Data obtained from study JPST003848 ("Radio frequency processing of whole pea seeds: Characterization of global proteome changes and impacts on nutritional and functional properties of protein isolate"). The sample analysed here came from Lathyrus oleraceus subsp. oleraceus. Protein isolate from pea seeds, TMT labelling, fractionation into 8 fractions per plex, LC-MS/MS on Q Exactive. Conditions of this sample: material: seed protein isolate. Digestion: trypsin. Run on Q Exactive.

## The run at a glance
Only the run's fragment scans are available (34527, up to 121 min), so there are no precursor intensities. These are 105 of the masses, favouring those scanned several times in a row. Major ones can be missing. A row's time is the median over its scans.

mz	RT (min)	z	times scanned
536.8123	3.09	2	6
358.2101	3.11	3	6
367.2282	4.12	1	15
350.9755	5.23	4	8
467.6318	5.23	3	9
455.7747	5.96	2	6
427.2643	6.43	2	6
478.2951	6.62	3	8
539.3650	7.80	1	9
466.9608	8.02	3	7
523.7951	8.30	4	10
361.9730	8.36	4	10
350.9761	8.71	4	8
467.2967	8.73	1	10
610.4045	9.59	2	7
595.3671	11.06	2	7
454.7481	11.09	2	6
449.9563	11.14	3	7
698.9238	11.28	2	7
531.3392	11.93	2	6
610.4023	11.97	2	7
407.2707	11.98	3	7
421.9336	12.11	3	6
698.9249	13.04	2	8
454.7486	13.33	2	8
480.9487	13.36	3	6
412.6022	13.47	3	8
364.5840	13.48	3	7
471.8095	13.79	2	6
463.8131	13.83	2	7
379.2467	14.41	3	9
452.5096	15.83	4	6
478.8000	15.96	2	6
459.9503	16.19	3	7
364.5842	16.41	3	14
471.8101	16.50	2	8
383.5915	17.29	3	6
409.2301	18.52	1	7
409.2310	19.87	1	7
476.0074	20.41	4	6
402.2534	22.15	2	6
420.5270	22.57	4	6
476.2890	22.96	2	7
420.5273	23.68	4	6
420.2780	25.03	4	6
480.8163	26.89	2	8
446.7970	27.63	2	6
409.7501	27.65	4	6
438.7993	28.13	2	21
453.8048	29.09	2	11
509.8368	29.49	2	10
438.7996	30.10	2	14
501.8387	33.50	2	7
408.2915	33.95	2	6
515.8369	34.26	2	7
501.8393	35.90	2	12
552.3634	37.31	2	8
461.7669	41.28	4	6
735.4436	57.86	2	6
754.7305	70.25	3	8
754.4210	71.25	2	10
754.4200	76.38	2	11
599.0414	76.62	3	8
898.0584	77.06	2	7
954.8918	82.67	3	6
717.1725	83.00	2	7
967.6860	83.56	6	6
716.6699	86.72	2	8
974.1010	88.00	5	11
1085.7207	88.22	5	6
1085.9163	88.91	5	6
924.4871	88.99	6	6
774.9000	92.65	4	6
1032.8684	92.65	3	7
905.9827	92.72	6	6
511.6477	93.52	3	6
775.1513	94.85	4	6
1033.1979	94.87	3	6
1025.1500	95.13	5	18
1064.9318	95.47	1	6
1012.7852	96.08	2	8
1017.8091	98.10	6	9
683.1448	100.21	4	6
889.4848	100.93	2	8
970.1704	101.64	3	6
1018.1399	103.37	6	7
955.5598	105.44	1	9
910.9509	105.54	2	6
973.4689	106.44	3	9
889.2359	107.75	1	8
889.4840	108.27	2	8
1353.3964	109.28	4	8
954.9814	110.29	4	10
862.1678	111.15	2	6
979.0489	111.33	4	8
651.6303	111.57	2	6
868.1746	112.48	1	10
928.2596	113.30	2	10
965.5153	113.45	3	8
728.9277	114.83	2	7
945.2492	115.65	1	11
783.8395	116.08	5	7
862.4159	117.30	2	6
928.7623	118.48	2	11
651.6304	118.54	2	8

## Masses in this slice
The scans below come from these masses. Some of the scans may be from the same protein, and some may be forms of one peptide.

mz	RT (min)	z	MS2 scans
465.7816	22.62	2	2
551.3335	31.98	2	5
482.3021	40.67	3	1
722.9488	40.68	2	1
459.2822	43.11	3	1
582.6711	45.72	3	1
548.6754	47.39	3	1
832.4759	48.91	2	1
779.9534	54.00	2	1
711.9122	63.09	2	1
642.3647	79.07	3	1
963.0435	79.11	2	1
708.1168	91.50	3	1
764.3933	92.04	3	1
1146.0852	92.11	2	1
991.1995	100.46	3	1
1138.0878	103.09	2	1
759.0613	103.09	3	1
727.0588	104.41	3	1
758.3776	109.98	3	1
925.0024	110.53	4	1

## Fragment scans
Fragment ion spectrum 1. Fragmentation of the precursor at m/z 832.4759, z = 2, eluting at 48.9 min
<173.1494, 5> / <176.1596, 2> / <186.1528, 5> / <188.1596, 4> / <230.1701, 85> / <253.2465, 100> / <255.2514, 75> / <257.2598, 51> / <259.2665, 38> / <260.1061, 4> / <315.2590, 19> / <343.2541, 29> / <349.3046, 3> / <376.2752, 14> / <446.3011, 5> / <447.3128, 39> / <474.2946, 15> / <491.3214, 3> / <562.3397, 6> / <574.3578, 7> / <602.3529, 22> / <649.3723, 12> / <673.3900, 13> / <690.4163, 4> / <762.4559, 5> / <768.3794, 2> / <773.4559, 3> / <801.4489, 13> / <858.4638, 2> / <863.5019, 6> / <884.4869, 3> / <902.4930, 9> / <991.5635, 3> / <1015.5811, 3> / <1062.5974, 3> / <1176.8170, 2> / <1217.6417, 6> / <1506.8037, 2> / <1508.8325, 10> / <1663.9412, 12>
Peptide matches:
1) [TMT6plex]-IMQAQTLSDAK[TMT6plex] (99%)
Assignments: 376.2752 -> y1 | 447.3128 -> y2 | 562.3397 -> y3 | 649.3723 -> y4 | 762.4559 -> y5 | 863.5019 -> y6 | 991.5635 -> y7 | 1062.5974 -> y8 | 343.2541 -> b1 | 474.2946 -> b2 | 602.3529 -> b3 | 673.3900 -> b4 | 801.4489 -> b5 | 902.4930 -> b6 | 1015.5811 -> b7 | 1217.6417 -> b9 | 884.4869 -> b6-18 | 315.2590 -> a1 | 446.3011 -> a2 | 574.3578 -> a3 | 773.4559 -> a5 | 1663.9412 -> p | 230.1701 -> tag ion

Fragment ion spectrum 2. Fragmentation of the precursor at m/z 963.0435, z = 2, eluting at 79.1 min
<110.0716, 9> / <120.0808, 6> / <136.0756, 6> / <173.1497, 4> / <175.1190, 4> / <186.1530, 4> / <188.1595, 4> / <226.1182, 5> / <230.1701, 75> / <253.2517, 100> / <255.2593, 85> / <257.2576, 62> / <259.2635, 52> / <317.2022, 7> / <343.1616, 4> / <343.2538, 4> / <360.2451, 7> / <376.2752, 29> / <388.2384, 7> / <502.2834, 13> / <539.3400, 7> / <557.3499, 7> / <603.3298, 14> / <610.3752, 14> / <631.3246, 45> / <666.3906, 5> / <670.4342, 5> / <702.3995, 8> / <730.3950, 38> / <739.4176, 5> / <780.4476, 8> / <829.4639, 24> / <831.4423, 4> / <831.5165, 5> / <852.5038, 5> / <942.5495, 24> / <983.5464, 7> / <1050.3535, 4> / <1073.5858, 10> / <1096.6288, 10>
Peptide matches:
1) [TMT6plex]-SANEVVLMIEAYK[TMT6plex] (99%)
Assignments: 376.2752 -> y1 | 539.3400 -> y2 | 610.3752 -> y3 | 739.4176 -> y4 | 852.5038 -> y5 | 983.5464 -> y6 | 1096.6288 -> y7 | 317.2022 -> b1 | 388.2384 -> b2 | 502.2834 -> b3 | 631.3246 -> b4 | 730.3950 -> b5 | 829.4639 -> b6 | 942.5495 -> b7 | 1073.5858 -> b8 | 360.2451 -> a2 | 603.3298 -> a4 | 702.3995 -> a5 | 343.1616 -> NEV internal | 136.0756 -> Imm-Y | 230.1701 -> tag ion

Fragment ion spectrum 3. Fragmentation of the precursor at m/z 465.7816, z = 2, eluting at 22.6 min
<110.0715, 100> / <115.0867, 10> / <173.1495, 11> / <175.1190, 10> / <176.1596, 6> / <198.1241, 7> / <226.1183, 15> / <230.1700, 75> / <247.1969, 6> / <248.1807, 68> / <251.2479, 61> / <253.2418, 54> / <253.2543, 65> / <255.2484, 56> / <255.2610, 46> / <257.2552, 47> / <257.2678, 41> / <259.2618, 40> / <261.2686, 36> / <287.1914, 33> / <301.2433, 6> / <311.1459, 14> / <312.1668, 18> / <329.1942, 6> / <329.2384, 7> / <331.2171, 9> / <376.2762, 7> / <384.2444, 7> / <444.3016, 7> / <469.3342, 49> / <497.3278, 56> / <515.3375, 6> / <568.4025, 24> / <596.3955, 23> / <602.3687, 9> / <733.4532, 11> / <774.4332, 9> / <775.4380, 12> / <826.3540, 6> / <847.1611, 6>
Peptide matches:
1) [TMT6plex]-TIASPGR (90%)
Assignments: 175.1190 -> y1 | 329.1942 -> y3 | 331.2171 -> b1 | 444.3016 -> b2 | 515.3375 -> b3 | 602.3687 -> b4 | 312.1668 -> y3-17 | 497.3278 -> b3-18 | 230.1700 -> tag ion

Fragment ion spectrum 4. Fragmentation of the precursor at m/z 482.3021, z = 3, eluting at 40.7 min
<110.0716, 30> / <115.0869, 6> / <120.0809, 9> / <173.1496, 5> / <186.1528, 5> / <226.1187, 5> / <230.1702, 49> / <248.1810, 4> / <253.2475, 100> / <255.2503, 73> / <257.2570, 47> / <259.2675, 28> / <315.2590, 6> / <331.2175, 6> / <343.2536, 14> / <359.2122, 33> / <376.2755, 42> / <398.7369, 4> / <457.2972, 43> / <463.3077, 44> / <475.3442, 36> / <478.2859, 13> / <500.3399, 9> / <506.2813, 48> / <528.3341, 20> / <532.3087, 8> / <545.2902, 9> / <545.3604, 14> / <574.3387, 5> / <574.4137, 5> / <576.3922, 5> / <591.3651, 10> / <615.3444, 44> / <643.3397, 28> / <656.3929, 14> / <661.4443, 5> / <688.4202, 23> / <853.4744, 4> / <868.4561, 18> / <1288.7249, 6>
Peptide matches:
1) [TMT6plex]-LNAQQSVVK[TMT6plex] (99%)
Assignments: 376.2755 -> y1 | 475.3442 -> y2 | 574.4137 -> y3 | 661.4443 -> y4 | 343.2536 -> b1 | 457.2972 -> b2 | 528.3341 -> b3 | 656.3929 -> b4 | 853.4744 -> b6-18 | 315.2590 -> a1 | 500.3399 -> a3 | 230.1702 -> tag ion

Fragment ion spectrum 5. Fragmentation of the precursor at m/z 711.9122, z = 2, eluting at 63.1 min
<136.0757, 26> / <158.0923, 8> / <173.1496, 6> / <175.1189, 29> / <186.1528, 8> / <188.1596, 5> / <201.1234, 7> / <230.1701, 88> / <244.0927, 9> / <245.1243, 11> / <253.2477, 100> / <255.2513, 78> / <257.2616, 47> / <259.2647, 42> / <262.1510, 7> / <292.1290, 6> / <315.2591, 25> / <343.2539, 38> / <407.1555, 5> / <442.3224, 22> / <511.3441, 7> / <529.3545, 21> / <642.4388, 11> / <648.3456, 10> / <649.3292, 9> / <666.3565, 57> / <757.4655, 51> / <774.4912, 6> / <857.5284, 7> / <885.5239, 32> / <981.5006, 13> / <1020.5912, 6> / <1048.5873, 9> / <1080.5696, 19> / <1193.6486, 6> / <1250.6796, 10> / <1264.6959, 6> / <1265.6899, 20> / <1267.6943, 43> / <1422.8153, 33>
Peptide matches:
1) [TMT6plex]-LVSLDQYISR (99%)
Assignments: 175.1189 -> y1 | 262.1510 -> y2 | 666.3565 -> y5 | 981.5006 -> y8 | 1080.5696 -> y9 | 343.2539 -> b1 | 442.3224 -> b2 | 529.3545 -> b3 | 642.4388 -> b4 | 757.4655 -> b5 | 885.5239 -> b6 | 1048.5873 -> b7 | 158.0923 -> y1-17 | 245.1243 -> y2-17 | 648.3456 -> y5-18 | 649.3292 -> y5-17 | 511.3441 -> b3-18 | 315.2591 -> a1 | 857.5284 -> a6 | 1020.5912 -> a7 | 1422.8153 -> p | 201.1234 -> SL internal | 244.0927 -> DQ internal | 292.1290 -> QY internal | 407.1555 -> DQY internal | 136.0757 -> Imm-Y | 230.1701 -> tag ion

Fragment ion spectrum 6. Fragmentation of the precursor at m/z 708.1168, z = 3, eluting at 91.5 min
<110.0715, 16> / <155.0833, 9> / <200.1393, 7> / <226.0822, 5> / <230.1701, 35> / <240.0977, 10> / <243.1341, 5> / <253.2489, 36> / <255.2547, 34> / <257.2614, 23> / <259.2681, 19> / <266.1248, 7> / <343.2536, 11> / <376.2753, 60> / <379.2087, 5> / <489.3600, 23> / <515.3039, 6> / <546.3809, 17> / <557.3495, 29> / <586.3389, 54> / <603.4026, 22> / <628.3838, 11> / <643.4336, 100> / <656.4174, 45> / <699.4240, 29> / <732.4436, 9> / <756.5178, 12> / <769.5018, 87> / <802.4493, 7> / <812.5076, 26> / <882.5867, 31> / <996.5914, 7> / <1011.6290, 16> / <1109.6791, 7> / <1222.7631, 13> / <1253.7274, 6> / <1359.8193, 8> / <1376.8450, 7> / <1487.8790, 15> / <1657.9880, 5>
Peptide matches:
1) [TMT6plex]-IVDVLIEQNIIPGIK[TMT6plex] (99%)
Assignments: 376.2753 -> y1 | 489.3600 -> y2 | 546.3809 -> y3 | 643.4336 -> y4 | 756.5178 -> y5 | 343.2536 -> b1 | 557.3495 -> b3 | 656.4174 -> b4 | 769.5018 -> b5 | 882.5867 -> b6 | 1011.6290 -> b7 | 1253.7274 -> b9 | 155.0833 -> PG internal | 243.1341 -> IE internal | 230.1701 -> tag ion
Likely interfering peptide: [TMT6plex]-LQDILPSIIHQLGPDNLENLK[TMT6plex] (4+), giving 586.3389 -> b3 | 603.4026 -> y3 | 699.4240 -> b4 | 732.4436 -> y4 | 812.5076 -> b5 | 996.5914 -> b7 | 1109.6791 -> b8 | 1222.7631 -> b9 | 1359.8193 -> b10 | 1487.8790 -> b11 | 1657.9880 -> b13

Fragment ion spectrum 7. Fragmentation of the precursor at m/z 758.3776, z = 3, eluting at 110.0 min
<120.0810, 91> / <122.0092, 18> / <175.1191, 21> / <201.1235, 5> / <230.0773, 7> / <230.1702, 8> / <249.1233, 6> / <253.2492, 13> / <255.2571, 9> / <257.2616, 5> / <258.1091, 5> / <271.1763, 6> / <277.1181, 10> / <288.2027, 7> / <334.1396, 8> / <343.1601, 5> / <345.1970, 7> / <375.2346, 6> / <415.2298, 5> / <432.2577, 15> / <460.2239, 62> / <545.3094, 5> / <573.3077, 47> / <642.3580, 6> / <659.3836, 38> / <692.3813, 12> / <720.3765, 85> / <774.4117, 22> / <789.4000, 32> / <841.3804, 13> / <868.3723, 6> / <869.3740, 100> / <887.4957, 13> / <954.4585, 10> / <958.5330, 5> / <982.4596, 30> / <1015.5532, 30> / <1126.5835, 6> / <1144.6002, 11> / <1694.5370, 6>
Peptide matches:
1) [+229.1629]-DDIFC[+45.9877]LFEGALDNLGSLR (90%)
Assignments: 175.1191 -> y1 | 288.2027 -> y2 | 375.2346 -> y3 | 432.2577 -> y4 | 659.3836 -> y6 | 774.4117 -> y7 | 887.4957 -> y8 | 958.5330 -> y9 | 1015.5532 -> y10 | 1144.6002 -> y11 | 345.1970 -> b1 | 460.2239 -> b2 | 573.3077 -> b3 | 720.3765 -> b4 | 869.3740 -> b5 | 982.4596 -> b6 | 271.1763 -> y2-17 | 415.2298 -> y4-17 | 642.3580 -> y6-17 | 1126.5835 -> y11-18 | 545.3094 -> a3 | 692.3813 -> a4 | 841.3804 -> a5 | 954.4585 -> a6 | 201.1235 -> SL internal | 230.0773 -> DN internal | 249.1233 -> FE-28 internal | 258.1091 -> EGA internal | 277.1181 -> FE internal | 334.1396 -> FEG internal | 343.1601 -> LDN internal | 120.0810 -> Imm-F | 230.1702 -> tag ion

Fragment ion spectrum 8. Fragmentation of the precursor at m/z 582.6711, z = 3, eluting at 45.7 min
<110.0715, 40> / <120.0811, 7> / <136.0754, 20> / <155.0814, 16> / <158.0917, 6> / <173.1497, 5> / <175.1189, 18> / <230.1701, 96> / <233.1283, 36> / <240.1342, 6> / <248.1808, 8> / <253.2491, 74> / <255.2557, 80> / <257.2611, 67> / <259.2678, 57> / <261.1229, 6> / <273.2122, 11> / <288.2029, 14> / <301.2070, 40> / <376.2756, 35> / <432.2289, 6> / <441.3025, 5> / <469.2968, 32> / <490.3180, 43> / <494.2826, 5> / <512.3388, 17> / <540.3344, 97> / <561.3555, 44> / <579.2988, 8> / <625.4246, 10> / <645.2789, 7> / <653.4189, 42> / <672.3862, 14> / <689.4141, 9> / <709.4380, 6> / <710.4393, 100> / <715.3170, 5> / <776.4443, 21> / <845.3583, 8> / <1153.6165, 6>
Peptide matches:
1) [TMT6plex]-APAALGPYSQANK[TMT6plex] (99%)
Assignments: 376.2756 -> y1 | 490.3180 -> y2 | 561.3555 -> y3 | 689.4141 -> y4 | 776.4443 -> y5 | 301.2070 -> b1 | 469.2968 -> b3 | 540.3344 -> b4 | 653.4189 -> b5 | 710.4393 -> b6 | 672.3862 -> y4-17 | 273.2122 -> a1 | 441.3025 -> a3 | 512.3388 -> a4 | 625.4246 -> a5 | 155.0814 -> GP internal | 233.1283 -> PY-28 internal | 240.1342 -> PAA internal | 261.1229 -> PY internal | 136.0754 -> Imm-Y | 230.1701 -> tag ion

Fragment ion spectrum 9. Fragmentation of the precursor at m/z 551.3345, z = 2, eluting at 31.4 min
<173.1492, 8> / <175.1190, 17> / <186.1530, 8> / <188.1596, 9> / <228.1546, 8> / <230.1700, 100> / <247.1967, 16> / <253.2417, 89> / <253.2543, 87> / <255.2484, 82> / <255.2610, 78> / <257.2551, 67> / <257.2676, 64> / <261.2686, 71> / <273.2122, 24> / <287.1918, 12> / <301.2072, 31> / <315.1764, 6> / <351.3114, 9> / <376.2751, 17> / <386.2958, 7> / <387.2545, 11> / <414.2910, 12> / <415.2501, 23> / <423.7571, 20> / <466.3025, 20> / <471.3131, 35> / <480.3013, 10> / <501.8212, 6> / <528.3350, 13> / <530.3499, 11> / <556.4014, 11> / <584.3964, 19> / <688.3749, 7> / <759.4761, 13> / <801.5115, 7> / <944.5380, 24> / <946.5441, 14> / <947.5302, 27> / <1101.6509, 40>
Peptide matches:
1) [TMT6plex]-AIGITNQR (90%)
Assignments: 175.1190 -> y1 | 688.3749 -> y6 | 301.2072 -> b1 | 414.2910 -> b2 | 471.3131 -> b3 | 584.3964 -> b4 | 273.2122 -> a1 | 386.2958 -> a2 | 556.4014 -> a4 | 1101.6509 -> p | 230.1700 -> tag ion

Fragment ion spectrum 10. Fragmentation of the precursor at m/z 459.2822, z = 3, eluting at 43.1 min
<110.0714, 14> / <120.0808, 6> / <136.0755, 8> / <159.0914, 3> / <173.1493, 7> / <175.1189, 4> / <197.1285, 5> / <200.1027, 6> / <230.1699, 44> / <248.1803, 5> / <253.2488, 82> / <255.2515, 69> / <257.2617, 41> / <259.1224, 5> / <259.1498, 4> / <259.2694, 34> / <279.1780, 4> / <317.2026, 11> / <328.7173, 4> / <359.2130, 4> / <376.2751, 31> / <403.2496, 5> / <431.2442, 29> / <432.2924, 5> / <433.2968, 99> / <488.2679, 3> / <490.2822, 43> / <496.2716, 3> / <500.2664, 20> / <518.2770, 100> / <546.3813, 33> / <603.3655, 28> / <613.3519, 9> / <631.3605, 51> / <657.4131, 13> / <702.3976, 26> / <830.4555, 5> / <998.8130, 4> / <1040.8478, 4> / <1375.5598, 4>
Peptide matches:
1) [TMT6plex]-SNSLAQLGK[TMT6plex] (99%)
Assignments: 376.2751 -> y1 | 433.2968 -> y2 | 546.3813 -> y3 | 317.2026 -> b1 | 431.2442 -> b2 | 518.2770 -> b3 | 631.3605 -> b4 | 702.3976 -> b5 | 830.4555 -> b6 | 657.4131 -> y4-17 | 500.2664 -> b3-18 | 613.3519 -> b4-18 | 403.2496 -> a2 | 490.2822 -> a3 | 603.3655 -> a4 | 200.1027 -> AQ internal | 230.1699 -> tag ion

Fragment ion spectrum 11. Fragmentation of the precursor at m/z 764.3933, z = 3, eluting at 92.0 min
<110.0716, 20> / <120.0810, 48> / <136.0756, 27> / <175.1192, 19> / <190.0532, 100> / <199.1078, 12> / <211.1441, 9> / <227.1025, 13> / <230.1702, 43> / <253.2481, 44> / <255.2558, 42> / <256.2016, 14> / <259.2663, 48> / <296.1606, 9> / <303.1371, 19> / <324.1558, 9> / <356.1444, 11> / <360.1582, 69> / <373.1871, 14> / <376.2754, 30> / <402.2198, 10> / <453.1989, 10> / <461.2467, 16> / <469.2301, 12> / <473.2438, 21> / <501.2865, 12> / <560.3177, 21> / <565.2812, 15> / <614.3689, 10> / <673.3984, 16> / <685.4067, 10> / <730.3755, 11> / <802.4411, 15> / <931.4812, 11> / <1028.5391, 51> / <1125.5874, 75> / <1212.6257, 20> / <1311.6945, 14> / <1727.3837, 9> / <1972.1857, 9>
Peptide matches:
1) [Acetyl]-M[Oxidation]LGIFSSSVVSPPEELVAAGSR (99%)
Assignments: 175.1192 -> y1 | 461.2467 -> y5 | 560.3177 -> y6 | 673.3984 -> y7 | 802.4411 -> y8 | 931.4812 -> y9 | 1028.5391 -> y10 | 1125.5874 -> y11 | 1212.6257 -> y12 | 1311.6945 -> y13 | 190.0532 -> b1 | 303.1371 -> b2 | 360.1582 -> b3 | 473.2438 -> b4 | 373.1871 -> y4-17 | 296.1606 -> b3-64 | 730.3755 -> b7-64 | 199.1078 -> PE-28 internal | 227.1025 -> PE internal | 324.1558 -> PPE internal | 356.1444 -> PEE internal | 453.1989 -> PPEE internal | 469.2301 -> PEEL internal | 120.0810 -> Imm-F

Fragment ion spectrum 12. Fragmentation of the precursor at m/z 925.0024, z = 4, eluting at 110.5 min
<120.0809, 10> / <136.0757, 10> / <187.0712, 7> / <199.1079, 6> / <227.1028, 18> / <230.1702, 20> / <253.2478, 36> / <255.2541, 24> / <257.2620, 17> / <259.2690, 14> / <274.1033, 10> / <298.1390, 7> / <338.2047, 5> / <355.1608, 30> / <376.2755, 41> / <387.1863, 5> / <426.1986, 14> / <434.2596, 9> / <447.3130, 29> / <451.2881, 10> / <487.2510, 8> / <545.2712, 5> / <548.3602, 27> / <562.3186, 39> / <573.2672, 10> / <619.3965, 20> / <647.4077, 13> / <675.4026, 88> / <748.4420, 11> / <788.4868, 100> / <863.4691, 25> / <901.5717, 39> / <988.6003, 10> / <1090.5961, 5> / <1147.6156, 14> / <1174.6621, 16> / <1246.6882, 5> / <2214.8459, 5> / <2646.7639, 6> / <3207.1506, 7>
Peptide matches:
1) [TMT6plex]-GFQLILSGELDSLPEQAFYLVGNIDEATAK[TMT6plex] (99%)
Assignments: 376.2755 -> y1 | 447.3130 -> y2 | 548.3602 -> y3 | 619.3965 -> y4 | 748.4420 -> y5 | 863.4691 -> y6 | 1090.5961 -> y8 | 1147.6156 -> y9 | 1246.6882 -> y10 | 434.2596 -> b2 | 562.3186 -> b3 | 675.4026 -> b4 | 788.4868 -> b5 | 901.5717 -> b6 | 988.6003 -> b7 | 1174.6621 -> b9 | 647.4077 -> a4 | 187.0712 -> GE internal | 199.1079 -> PE-28 internal | 227.1028 -> PE internal | 274.1033 -> SGE internal | 355.1608 -> PEQ internal | 387.1863 -> LSGE internal | 426.1986 -> PEQA internal | 573.2672 -> PEQAF internal | 120.0809 -> Imm-F | 136.0757 -> Imm-Y | 230.1702 -> tag ion

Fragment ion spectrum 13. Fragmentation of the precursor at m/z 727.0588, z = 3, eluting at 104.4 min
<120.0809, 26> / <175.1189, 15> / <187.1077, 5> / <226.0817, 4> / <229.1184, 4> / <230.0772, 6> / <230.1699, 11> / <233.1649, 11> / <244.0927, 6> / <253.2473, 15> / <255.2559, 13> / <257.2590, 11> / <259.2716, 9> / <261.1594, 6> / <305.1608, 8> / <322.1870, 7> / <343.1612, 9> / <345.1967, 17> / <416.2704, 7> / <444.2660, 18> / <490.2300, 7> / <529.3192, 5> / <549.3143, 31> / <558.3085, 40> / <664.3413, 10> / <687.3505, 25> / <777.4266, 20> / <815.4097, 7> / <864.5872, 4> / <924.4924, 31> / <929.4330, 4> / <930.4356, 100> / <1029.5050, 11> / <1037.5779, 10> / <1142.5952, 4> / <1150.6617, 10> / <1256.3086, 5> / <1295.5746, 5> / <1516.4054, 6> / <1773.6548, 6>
Peptide matches:
1) [TMT6plex]-DVNEQDVLLFIDNIFR (99%)
Assignments: 175.1189 -> y1 | 322.1870 -> y2 | 549.3143 -> y4 | 664.3413 -> y5 | 777.4266 -> y6 | 924.4924 -> y7 | 1037.5779 -> y8 | 1150.6617 -> y9 | 345.1967 -> b1 | 444.2660 -> b2 | 558.3085 -> b3 | 687.3505 -> b4 | 815.4097 -> b5 | 930.4356 -> b6 | 1029.5050 -> b7 | 1142.5952 -> b8 | 305.1608 -> y2-17 | 416.2704 -> a2 | 226.0817 -> NE-18 internal | 229.1184 -> ID internal | 230.0772 -> DN internal | 233.1649 -> LF-28 internal | 244.0927 -> NE internal | 261.1594 -> LF internal | 343.1612 -> VNE internal | 490.2300 -> FIDN internal | 120.0809 -> Imm-F | 230.1699 -> tag ion

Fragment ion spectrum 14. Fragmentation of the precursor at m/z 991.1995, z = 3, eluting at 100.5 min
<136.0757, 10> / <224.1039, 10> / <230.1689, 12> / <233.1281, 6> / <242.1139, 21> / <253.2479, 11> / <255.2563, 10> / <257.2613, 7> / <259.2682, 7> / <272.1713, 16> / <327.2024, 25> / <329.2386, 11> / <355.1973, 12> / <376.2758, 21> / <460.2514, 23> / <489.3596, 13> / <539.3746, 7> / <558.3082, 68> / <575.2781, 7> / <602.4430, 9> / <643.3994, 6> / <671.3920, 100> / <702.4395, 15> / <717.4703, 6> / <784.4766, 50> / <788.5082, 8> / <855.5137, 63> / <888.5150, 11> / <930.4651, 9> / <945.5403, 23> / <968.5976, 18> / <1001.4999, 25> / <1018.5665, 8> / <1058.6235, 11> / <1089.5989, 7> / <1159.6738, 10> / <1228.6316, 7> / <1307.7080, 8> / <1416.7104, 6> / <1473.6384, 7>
Peptide matches:
1) [TMT6plex]-VPLYWGITADGYVAFADDADLLK[TMT6plex] (99%)
Assignments: 376.2758 -> y1 | 489.3596 -> y2 | 602.4430 -> y3 | 717.4703 -> y4 | 788.5082 -> y5 | 1018.5665 -> y7 | 1089.5989 -> y8 | 1307.7080 -> y10 | 329.2386 -> b1 | 539.3746 -> b3 | 702.4395 -> b4 | 888.5150 -> b5 | 945.5403 -> b6 | 1058.6235 -> b7 | 1159.6738 -> b8 | 136.0757 -> Imm-Y | 230.1689 -> tag ion

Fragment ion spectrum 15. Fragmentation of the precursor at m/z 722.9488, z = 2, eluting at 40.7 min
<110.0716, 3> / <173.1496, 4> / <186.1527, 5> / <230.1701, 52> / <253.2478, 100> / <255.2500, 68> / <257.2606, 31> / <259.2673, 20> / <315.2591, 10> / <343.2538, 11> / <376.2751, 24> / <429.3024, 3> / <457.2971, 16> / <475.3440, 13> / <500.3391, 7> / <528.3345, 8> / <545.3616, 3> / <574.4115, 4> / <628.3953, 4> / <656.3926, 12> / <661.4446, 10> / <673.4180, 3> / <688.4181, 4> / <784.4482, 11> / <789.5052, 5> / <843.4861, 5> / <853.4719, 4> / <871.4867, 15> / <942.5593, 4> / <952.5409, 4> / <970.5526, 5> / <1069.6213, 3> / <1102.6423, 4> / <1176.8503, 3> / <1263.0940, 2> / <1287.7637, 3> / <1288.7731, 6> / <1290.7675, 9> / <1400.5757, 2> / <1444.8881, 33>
The same neutral mass as scan 4, in a different charge state and at about the same time. The peaks in common include that scan's b1, b2, b3, b4, y1, y2, y3 and y4.
Peptide matches:
1) [TMT6plex]-LNAQQSVVK[TMT6plex] (99%)
Assignments: 376.2751 -> y1 | 475.3440 -> y2 | 574.4115 -> y3 | 661.4446 -> y4 | 789.5052 -> y5 | 1102.6423 -> y8 | 343.2538 -> b1 | 457.2971 -> b2 | 528.3345 -> b3 | 656.3926 -> b4 | 784.4482 -> b5 | 871.4867 -> b6 | 970.5526 -> b7 | 1069.6213 -> b8 | 853.4719 -> b6-18 | 952.5409 -> b7-18 | 315.2591 -> a1 | 429.3024 -> a2 | 500.3391 -> a3 | 628.3953 -> a4 | 843.4861 -> a6 | 942.5593 -> a7 | 1444.8881 -> p | 230.1701 -> tag ion

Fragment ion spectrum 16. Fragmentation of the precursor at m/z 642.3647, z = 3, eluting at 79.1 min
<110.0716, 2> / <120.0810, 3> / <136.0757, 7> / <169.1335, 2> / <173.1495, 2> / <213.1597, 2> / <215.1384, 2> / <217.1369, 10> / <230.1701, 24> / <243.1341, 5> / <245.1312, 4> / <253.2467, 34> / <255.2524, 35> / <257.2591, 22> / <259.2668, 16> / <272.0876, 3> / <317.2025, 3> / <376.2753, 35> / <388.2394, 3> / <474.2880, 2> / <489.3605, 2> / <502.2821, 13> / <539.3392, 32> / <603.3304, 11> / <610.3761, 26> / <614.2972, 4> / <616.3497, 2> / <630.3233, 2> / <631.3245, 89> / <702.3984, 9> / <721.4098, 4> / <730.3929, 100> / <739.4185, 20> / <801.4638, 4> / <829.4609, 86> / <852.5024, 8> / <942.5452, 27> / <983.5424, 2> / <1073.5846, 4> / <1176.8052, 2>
Same neutral mass as scan 2, at another charge and at about the same time. Shared peaks include scan 2's b7, b8, y1, y2, y3, y4, y5 and y6.
Peptide matches:
1) [TMT6plex]-SANEVVLMIEAYK[TMT6plex] (99%)
Assignments: 376.2753 -> y1 | 539.3392 -> y2 | 610.3761 -> y3 | 739.4185 -> y4 | 852.5024 -> y5 | 983.5424 -> y6 | 317.2025 -> b1 | 388.2394 -> b2 | 502.2821 -> b3 | 631.3245 -> b4 | 730.3929 -> b5 | 829.4609 -> b6 | 942.5452 -> b7 | 1073.5846 -> b8 | 721.4098 -> y4-18 | 614.2972 -> b4-17 | 474.2880 -> a3 | 603.3304 -> a4 | 702.3984 -> a5 | 801.4638 -> a6 | 213.1597 -> VL internal | 215.1384 -> IE-28 internal | 217.1369 -> LM-28 internal | 243.1341 -> IE internal | 245.1312 -> LM internal | 136.0757 -> Imm-Y | 230.1701 -> tag ion

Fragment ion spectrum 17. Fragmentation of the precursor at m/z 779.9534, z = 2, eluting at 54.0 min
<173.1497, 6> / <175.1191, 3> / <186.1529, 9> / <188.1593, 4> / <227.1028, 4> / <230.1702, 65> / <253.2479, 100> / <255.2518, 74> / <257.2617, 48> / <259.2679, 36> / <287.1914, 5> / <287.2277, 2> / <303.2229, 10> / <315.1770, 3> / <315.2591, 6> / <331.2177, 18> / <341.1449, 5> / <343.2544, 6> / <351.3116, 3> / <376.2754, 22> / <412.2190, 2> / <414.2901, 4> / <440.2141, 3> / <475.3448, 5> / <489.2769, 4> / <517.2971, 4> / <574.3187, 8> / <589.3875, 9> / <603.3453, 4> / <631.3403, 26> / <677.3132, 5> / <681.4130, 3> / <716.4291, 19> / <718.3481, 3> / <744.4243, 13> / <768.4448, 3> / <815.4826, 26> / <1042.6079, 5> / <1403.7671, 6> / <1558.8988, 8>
Peptide matches:
1) [TMT6plex]-TWGGLPENVK[TMT6plex] (99%)
Assignments: 376.2754 -> y1 | 475.3448 -> y2 | 589.3875 -> y3 | 815.4826 -> y5 | 1042.6079 -> y8 | 331.2177 -> b1 | 517.2971 -> b2 | 574.3187 -> b3 | 631.3403 -> b4 | 744.4243 -> b5 | 303.2229 -> a1 | 603.3453 -> a4 | 716.4291 -> a5 | 1558.8988 -> p | 341.1449 -> PEN internal | 440.2141 -> PENV internal | 230.1702 -> tag ion

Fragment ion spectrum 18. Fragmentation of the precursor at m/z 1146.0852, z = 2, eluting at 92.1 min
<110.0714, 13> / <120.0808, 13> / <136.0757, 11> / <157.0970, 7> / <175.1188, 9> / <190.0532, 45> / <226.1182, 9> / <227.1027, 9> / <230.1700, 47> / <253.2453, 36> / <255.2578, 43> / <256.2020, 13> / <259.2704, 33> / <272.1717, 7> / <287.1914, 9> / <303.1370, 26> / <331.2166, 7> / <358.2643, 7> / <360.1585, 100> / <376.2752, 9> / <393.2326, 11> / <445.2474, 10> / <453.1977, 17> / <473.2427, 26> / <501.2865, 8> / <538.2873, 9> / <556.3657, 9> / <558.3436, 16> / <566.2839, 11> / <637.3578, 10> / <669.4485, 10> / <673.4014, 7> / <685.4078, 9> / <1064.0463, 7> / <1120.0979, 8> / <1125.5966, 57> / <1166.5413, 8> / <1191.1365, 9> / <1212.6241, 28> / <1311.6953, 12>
Same neutral mass as scan 11, at another charge and at about the same time. The peaks in common include scan 11's b2, b3, b4, y1, y7, y11, y12 and y13.
Peptide matches:
1) [Acetyl]-M[Oxidation]LGIFSSSVVSPPEELVAAGSR (90%)
Assignments: 175.1188 -> y1 | 673.4014 -> y7 | 1125.5966 -> y11 | 1212.6241 -> y12 | 1311.6953 -> y13 | 190.0532 -> b1 | 303.1370 -> b2 | 360.1585 -> b3 | 473.2427 -> b4 | 445.2474 -> a4 | 227.1027 -> PE internal | 453.1977 -> PPEE internal | 566.2839 -> PPEEL internal | 120.0808 -> Imm-F

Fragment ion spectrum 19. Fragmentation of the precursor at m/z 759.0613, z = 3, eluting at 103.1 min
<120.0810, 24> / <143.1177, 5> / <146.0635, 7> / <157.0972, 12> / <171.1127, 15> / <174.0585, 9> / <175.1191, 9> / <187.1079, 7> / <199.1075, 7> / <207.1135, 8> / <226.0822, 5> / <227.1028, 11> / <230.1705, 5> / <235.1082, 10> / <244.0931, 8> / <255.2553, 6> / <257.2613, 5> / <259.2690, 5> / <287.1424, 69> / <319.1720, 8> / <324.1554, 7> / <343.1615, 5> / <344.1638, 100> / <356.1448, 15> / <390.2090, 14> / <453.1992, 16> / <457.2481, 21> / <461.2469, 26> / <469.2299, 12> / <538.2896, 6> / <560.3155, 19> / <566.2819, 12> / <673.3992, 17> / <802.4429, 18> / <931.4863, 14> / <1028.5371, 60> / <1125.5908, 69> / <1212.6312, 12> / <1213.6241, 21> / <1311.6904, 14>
Compared with scan 18, this peptide measures about 15.99 Da lighter. The peaks in common include scan 18's y1, y7, y11, y12 and y13. Shifted by that mass: that scan's b1 to 174.0585, b2 to 287.1424, b3 to 344.1638, b4 to 457.2481.
Peptide matches:
1) [Acetyl]-MLGIFSSSVVSPPEELVAAGSR (99%)
Assignments: 175.1191 -> y1 | 319.1720 -> y3 | 390.2090 -> y4 | 461.2469 -> y5 | 560.3155 -> y6 | 673.3992 -> y7 | 802.4429 -> y8 | 931.4863 -> y9 | 1028.5371 -> y10 | 1125.5908 -> y11 | 1212.6312 -> y12 | 1311.6904 -> y13 | 174.0585 -> b1 | 287.1424 -> b2 | 344.1638 -> b3 | 457.2481 -> b4 | 146.0635 -> a1 | 143.1177 -> LG-28 internal | 171.1127 -> LG internal | 187.1079 -> SV internal | 199.1075 -> PE-28 internal | 207.1135 -> FS-28 internal | 227.1028 -> PE internal | 235.1082 -> FS internal | 324.1554 -> PPE internal | 356.1448 -> PEE internal | 453.1992 -> PPEE internal | 469.2299 -> PEEL internal | 566.2819 -> PPEEL internal | 120.0810 -> Imm-F

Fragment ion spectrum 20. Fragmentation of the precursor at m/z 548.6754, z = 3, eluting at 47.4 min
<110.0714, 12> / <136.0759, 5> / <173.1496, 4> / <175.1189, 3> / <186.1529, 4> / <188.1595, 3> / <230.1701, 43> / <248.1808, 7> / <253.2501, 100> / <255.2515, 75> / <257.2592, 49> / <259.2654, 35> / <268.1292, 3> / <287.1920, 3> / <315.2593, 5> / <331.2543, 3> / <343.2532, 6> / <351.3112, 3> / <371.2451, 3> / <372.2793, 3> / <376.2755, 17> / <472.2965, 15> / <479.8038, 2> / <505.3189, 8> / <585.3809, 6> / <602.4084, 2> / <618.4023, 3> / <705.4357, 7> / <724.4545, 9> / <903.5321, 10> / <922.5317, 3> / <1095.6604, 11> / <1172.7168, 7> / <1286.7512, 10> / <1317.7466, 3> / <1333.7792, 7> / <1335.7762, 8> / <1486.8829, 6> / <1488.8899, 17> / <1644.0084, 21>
Peptide matches:
1) [TMT6plex]-IELRPTSIEK[TMT6plex] (99%)
Assignments: 376.2755 -> y1 | 505.3189 -> y2 | 618.4023 -> y3 | 705.4357 -> y4 | 903.5321 -> y6 | 1172.7168 -> y8 | 343.2532 -> b1 | 472.2965 -> b2 | 585.3809 -> b3 | 371.2451 -> b4^2 | 724.4545 -> b4-17 | 315.2593 -> a1 | 1644.0084 -> p | 230.1701 -> tag ion

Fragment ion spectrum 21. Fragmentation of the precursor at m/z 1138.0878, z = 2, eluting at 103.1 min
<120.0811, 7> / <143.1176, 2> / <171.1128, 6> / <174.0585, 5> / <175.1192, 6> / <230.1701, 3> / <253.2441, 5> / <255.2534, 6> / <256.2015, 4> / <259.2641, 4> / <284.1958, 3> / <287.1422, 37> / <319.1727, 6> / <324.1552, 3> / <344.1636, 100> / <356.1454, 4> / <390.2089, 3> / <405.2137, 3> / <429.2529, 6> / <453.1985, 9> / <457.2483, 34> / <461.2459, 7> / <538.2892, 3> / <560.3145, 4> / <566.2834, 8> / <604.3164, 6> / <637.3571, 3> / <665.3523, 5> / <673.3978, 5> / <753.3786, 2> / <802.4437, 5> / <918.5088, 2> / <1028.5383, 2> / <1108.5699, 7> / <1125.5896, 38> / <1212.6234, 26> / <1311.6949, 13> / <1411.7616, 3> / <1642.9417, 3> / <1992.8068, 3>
Same neutral mass as scan 19, in a different charge state and at about the same time. The peaks in common include scan 19's y5, y6, y7, y8, y10, y11, y12 and y13.
Peptide matches:
1) [Acetyl]-MLGIFSSSVVSPPEELVAAGSR (99%)
Assignments: 175.1192 -> y1 | 319.1727 -> y3 | 390.2089 -> y4 | 461.2459 -> y5 | 560.3145 -> y6 | 673.3978 -> y7 | 802.4437 -> y8 | 1028.5383 -> y10 | 1125.5896 -> y11 | 1212.6234 -> y12 | 1311.6949 -> y13 | 174.0585 -> b1 | 287.1422 -> b2 | 344.1636 -> b3 | 457.2483 -> b4 | 604.3164 -> b5 | 1108.5699 -> y11-17 | 429.2529 -> a4 | 143.1176 -> LG-28 internal | 171.1128 -> LG internal | 284.1958 -> LGI internal | 324.1552 -> PPE internal | 356.1454 -> PEE internal | 405.2137 -> GIFS internal | 453.1985 -> PPEE internal | 566.2834 -> PPEEL internal | 665.3523 -> PPEELV internal | 120.0811 -> Imm-F

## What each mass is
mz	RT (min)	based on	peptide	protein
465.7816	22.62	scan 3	[TMT6plex]-TIASPGR	Fructose-bisphosphate aldolase 1, chloroplastic (Q01516)
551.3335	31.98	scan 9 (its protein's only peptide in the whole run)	[TMT6plex]-AIGITNQR	glycerol kinase (A0A9D5A220) (rests on one peptide)
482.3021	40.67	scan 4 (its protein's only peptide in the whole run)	[TMT6plex]-LNAQQSVVK[TMT6plex]	arginine--tRNA ligase (A0A9D5AWN3) (rests on one peptide)
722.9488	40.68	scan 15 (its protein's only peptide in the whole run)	[TMT6plex]-LNAQQSVVK[TMT6plex]	arginine--tRNA ligase (A0A9D5AWN3) (rests on one peptide)
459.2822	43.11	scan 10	[TMT6plex]-SNSLAQLGK[TMT6plex]	Fructose-bisphosphate aldolase 1, chloroplastic (Q01516)
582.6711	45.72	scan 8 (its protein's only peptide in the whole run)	[TMT6plex]-APAALGPYSQANK[TMT6plex]	Uncharacterized protein (A0A9D5B3X0) (rests on one peptide)
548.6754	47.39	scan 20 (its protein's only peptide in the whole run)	[TMT6plex]-IELRPTSIEK[TMT6plex]	mannose-1-phosphate guanylyltransferase (A0A9D5B9R5) (rests on one peptide)
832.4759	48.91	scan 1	[TMT6plex]-IMQAQTLSDAK[TMT6plex]	Endoplasmin homolog (A0A9D4VYL1)
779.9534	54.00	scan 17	[TMT6plex]-TWGGLPENVK[TMT6plex]	Fructose-bisphosphate aldolase 1, chloroplastic (Q01516)
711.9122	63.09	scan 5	[TMT6plex]-LVSLDQYISR	Endoplasmin homolog (A0A9D4VYL1)
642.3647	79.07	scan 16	[TMT6plex]-SANEVVLMIEAYK[TMT6plex]	DUF3700 domain-containing protein (A0A9D5BPE0)
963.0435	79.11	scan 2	[TMT6plex]-SANEVVLMIEAYK[TMT6plex]	DUF3700 domain-containing protein (A0A9D5BPE0)
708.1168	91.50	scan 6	[TMT6plex]-IVDVLIEQNIIPGIK[TMT6plex]	Fructose-bisphosphate aldolase 1, chloroplastic (Q01516)
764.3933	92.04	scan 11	[Acetyl]-M[Oxidation]LGIFSSSVVSPPEELVAAGSR	DUF3700 domain-containing protein (A0A9D5BPE0)
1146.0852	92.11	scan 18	[Acetyl]-M[Oxidation]LGIFSSSVVSPPEELVAAGSR	DUF3700 domain-containing protein (A0A9D5BPE0)
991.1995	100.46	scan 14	[TMT6plex]-VPLYWGITADGYVAFADDADLLK[TMT6plex]	DUF3700 domain-containing protein (A0A9D5BPE0)
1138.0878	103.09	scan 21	[Acetyl]-MLGIFSSSVVSPPEELVAAGSR	DUF3700 domain-containing protein (A0A9D5BPE0)
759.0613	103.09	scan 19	[Acetyl]-MLGIFSSSVVSPPEELVAAGSR	DUF3700 domain-containing protein (A0A9D5BPE0)
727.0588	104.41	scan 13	[TMT6plex]-DVNEQDVLLFIDNIFR	atpB
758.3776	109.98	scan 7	[+229.1629]-DDIFC[+45.9877]LFEGALDNLGSLR	DUF3700 domain-containing protein (A0A9D5BPE0)
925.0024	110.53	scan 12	[TMT6plex]-GFQLILSGELDSLPEQAFYLVGNIDEATAK[TMT6plex]	atpB

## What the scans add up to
- Scans 1 and 5: 2 peptides of Endoplasmin homolog (KIW84_060072, A0A9D4VYL1). These scans cover residues 553-562 and 689-699 of its 817 residues.
- Scans 2, 7, 11, 14, 16, 18, 19 and 21: 4 peptides of DUF3700 domain-containing protein (KIW84_014940, A0A9D5BPE0). These scans cover residues 1-22, 74-91, 99-111 and 154-176 of its 243 residues.
- Scans 3, 6, 10 and 17: 4 peptides of Fructose-bisphosphate aldolase 1, chloroplastic (Q01516). These scans cover residues 19-25, 90-104, 306-315 and 327-335 of its 356 residues.
- Scans 12 and 13: 2 peptides of ATP synthase subunit beta, chloroplastic (atpB, P05037). These scans cover residues 262-277 and 457-486 of its 491 residues.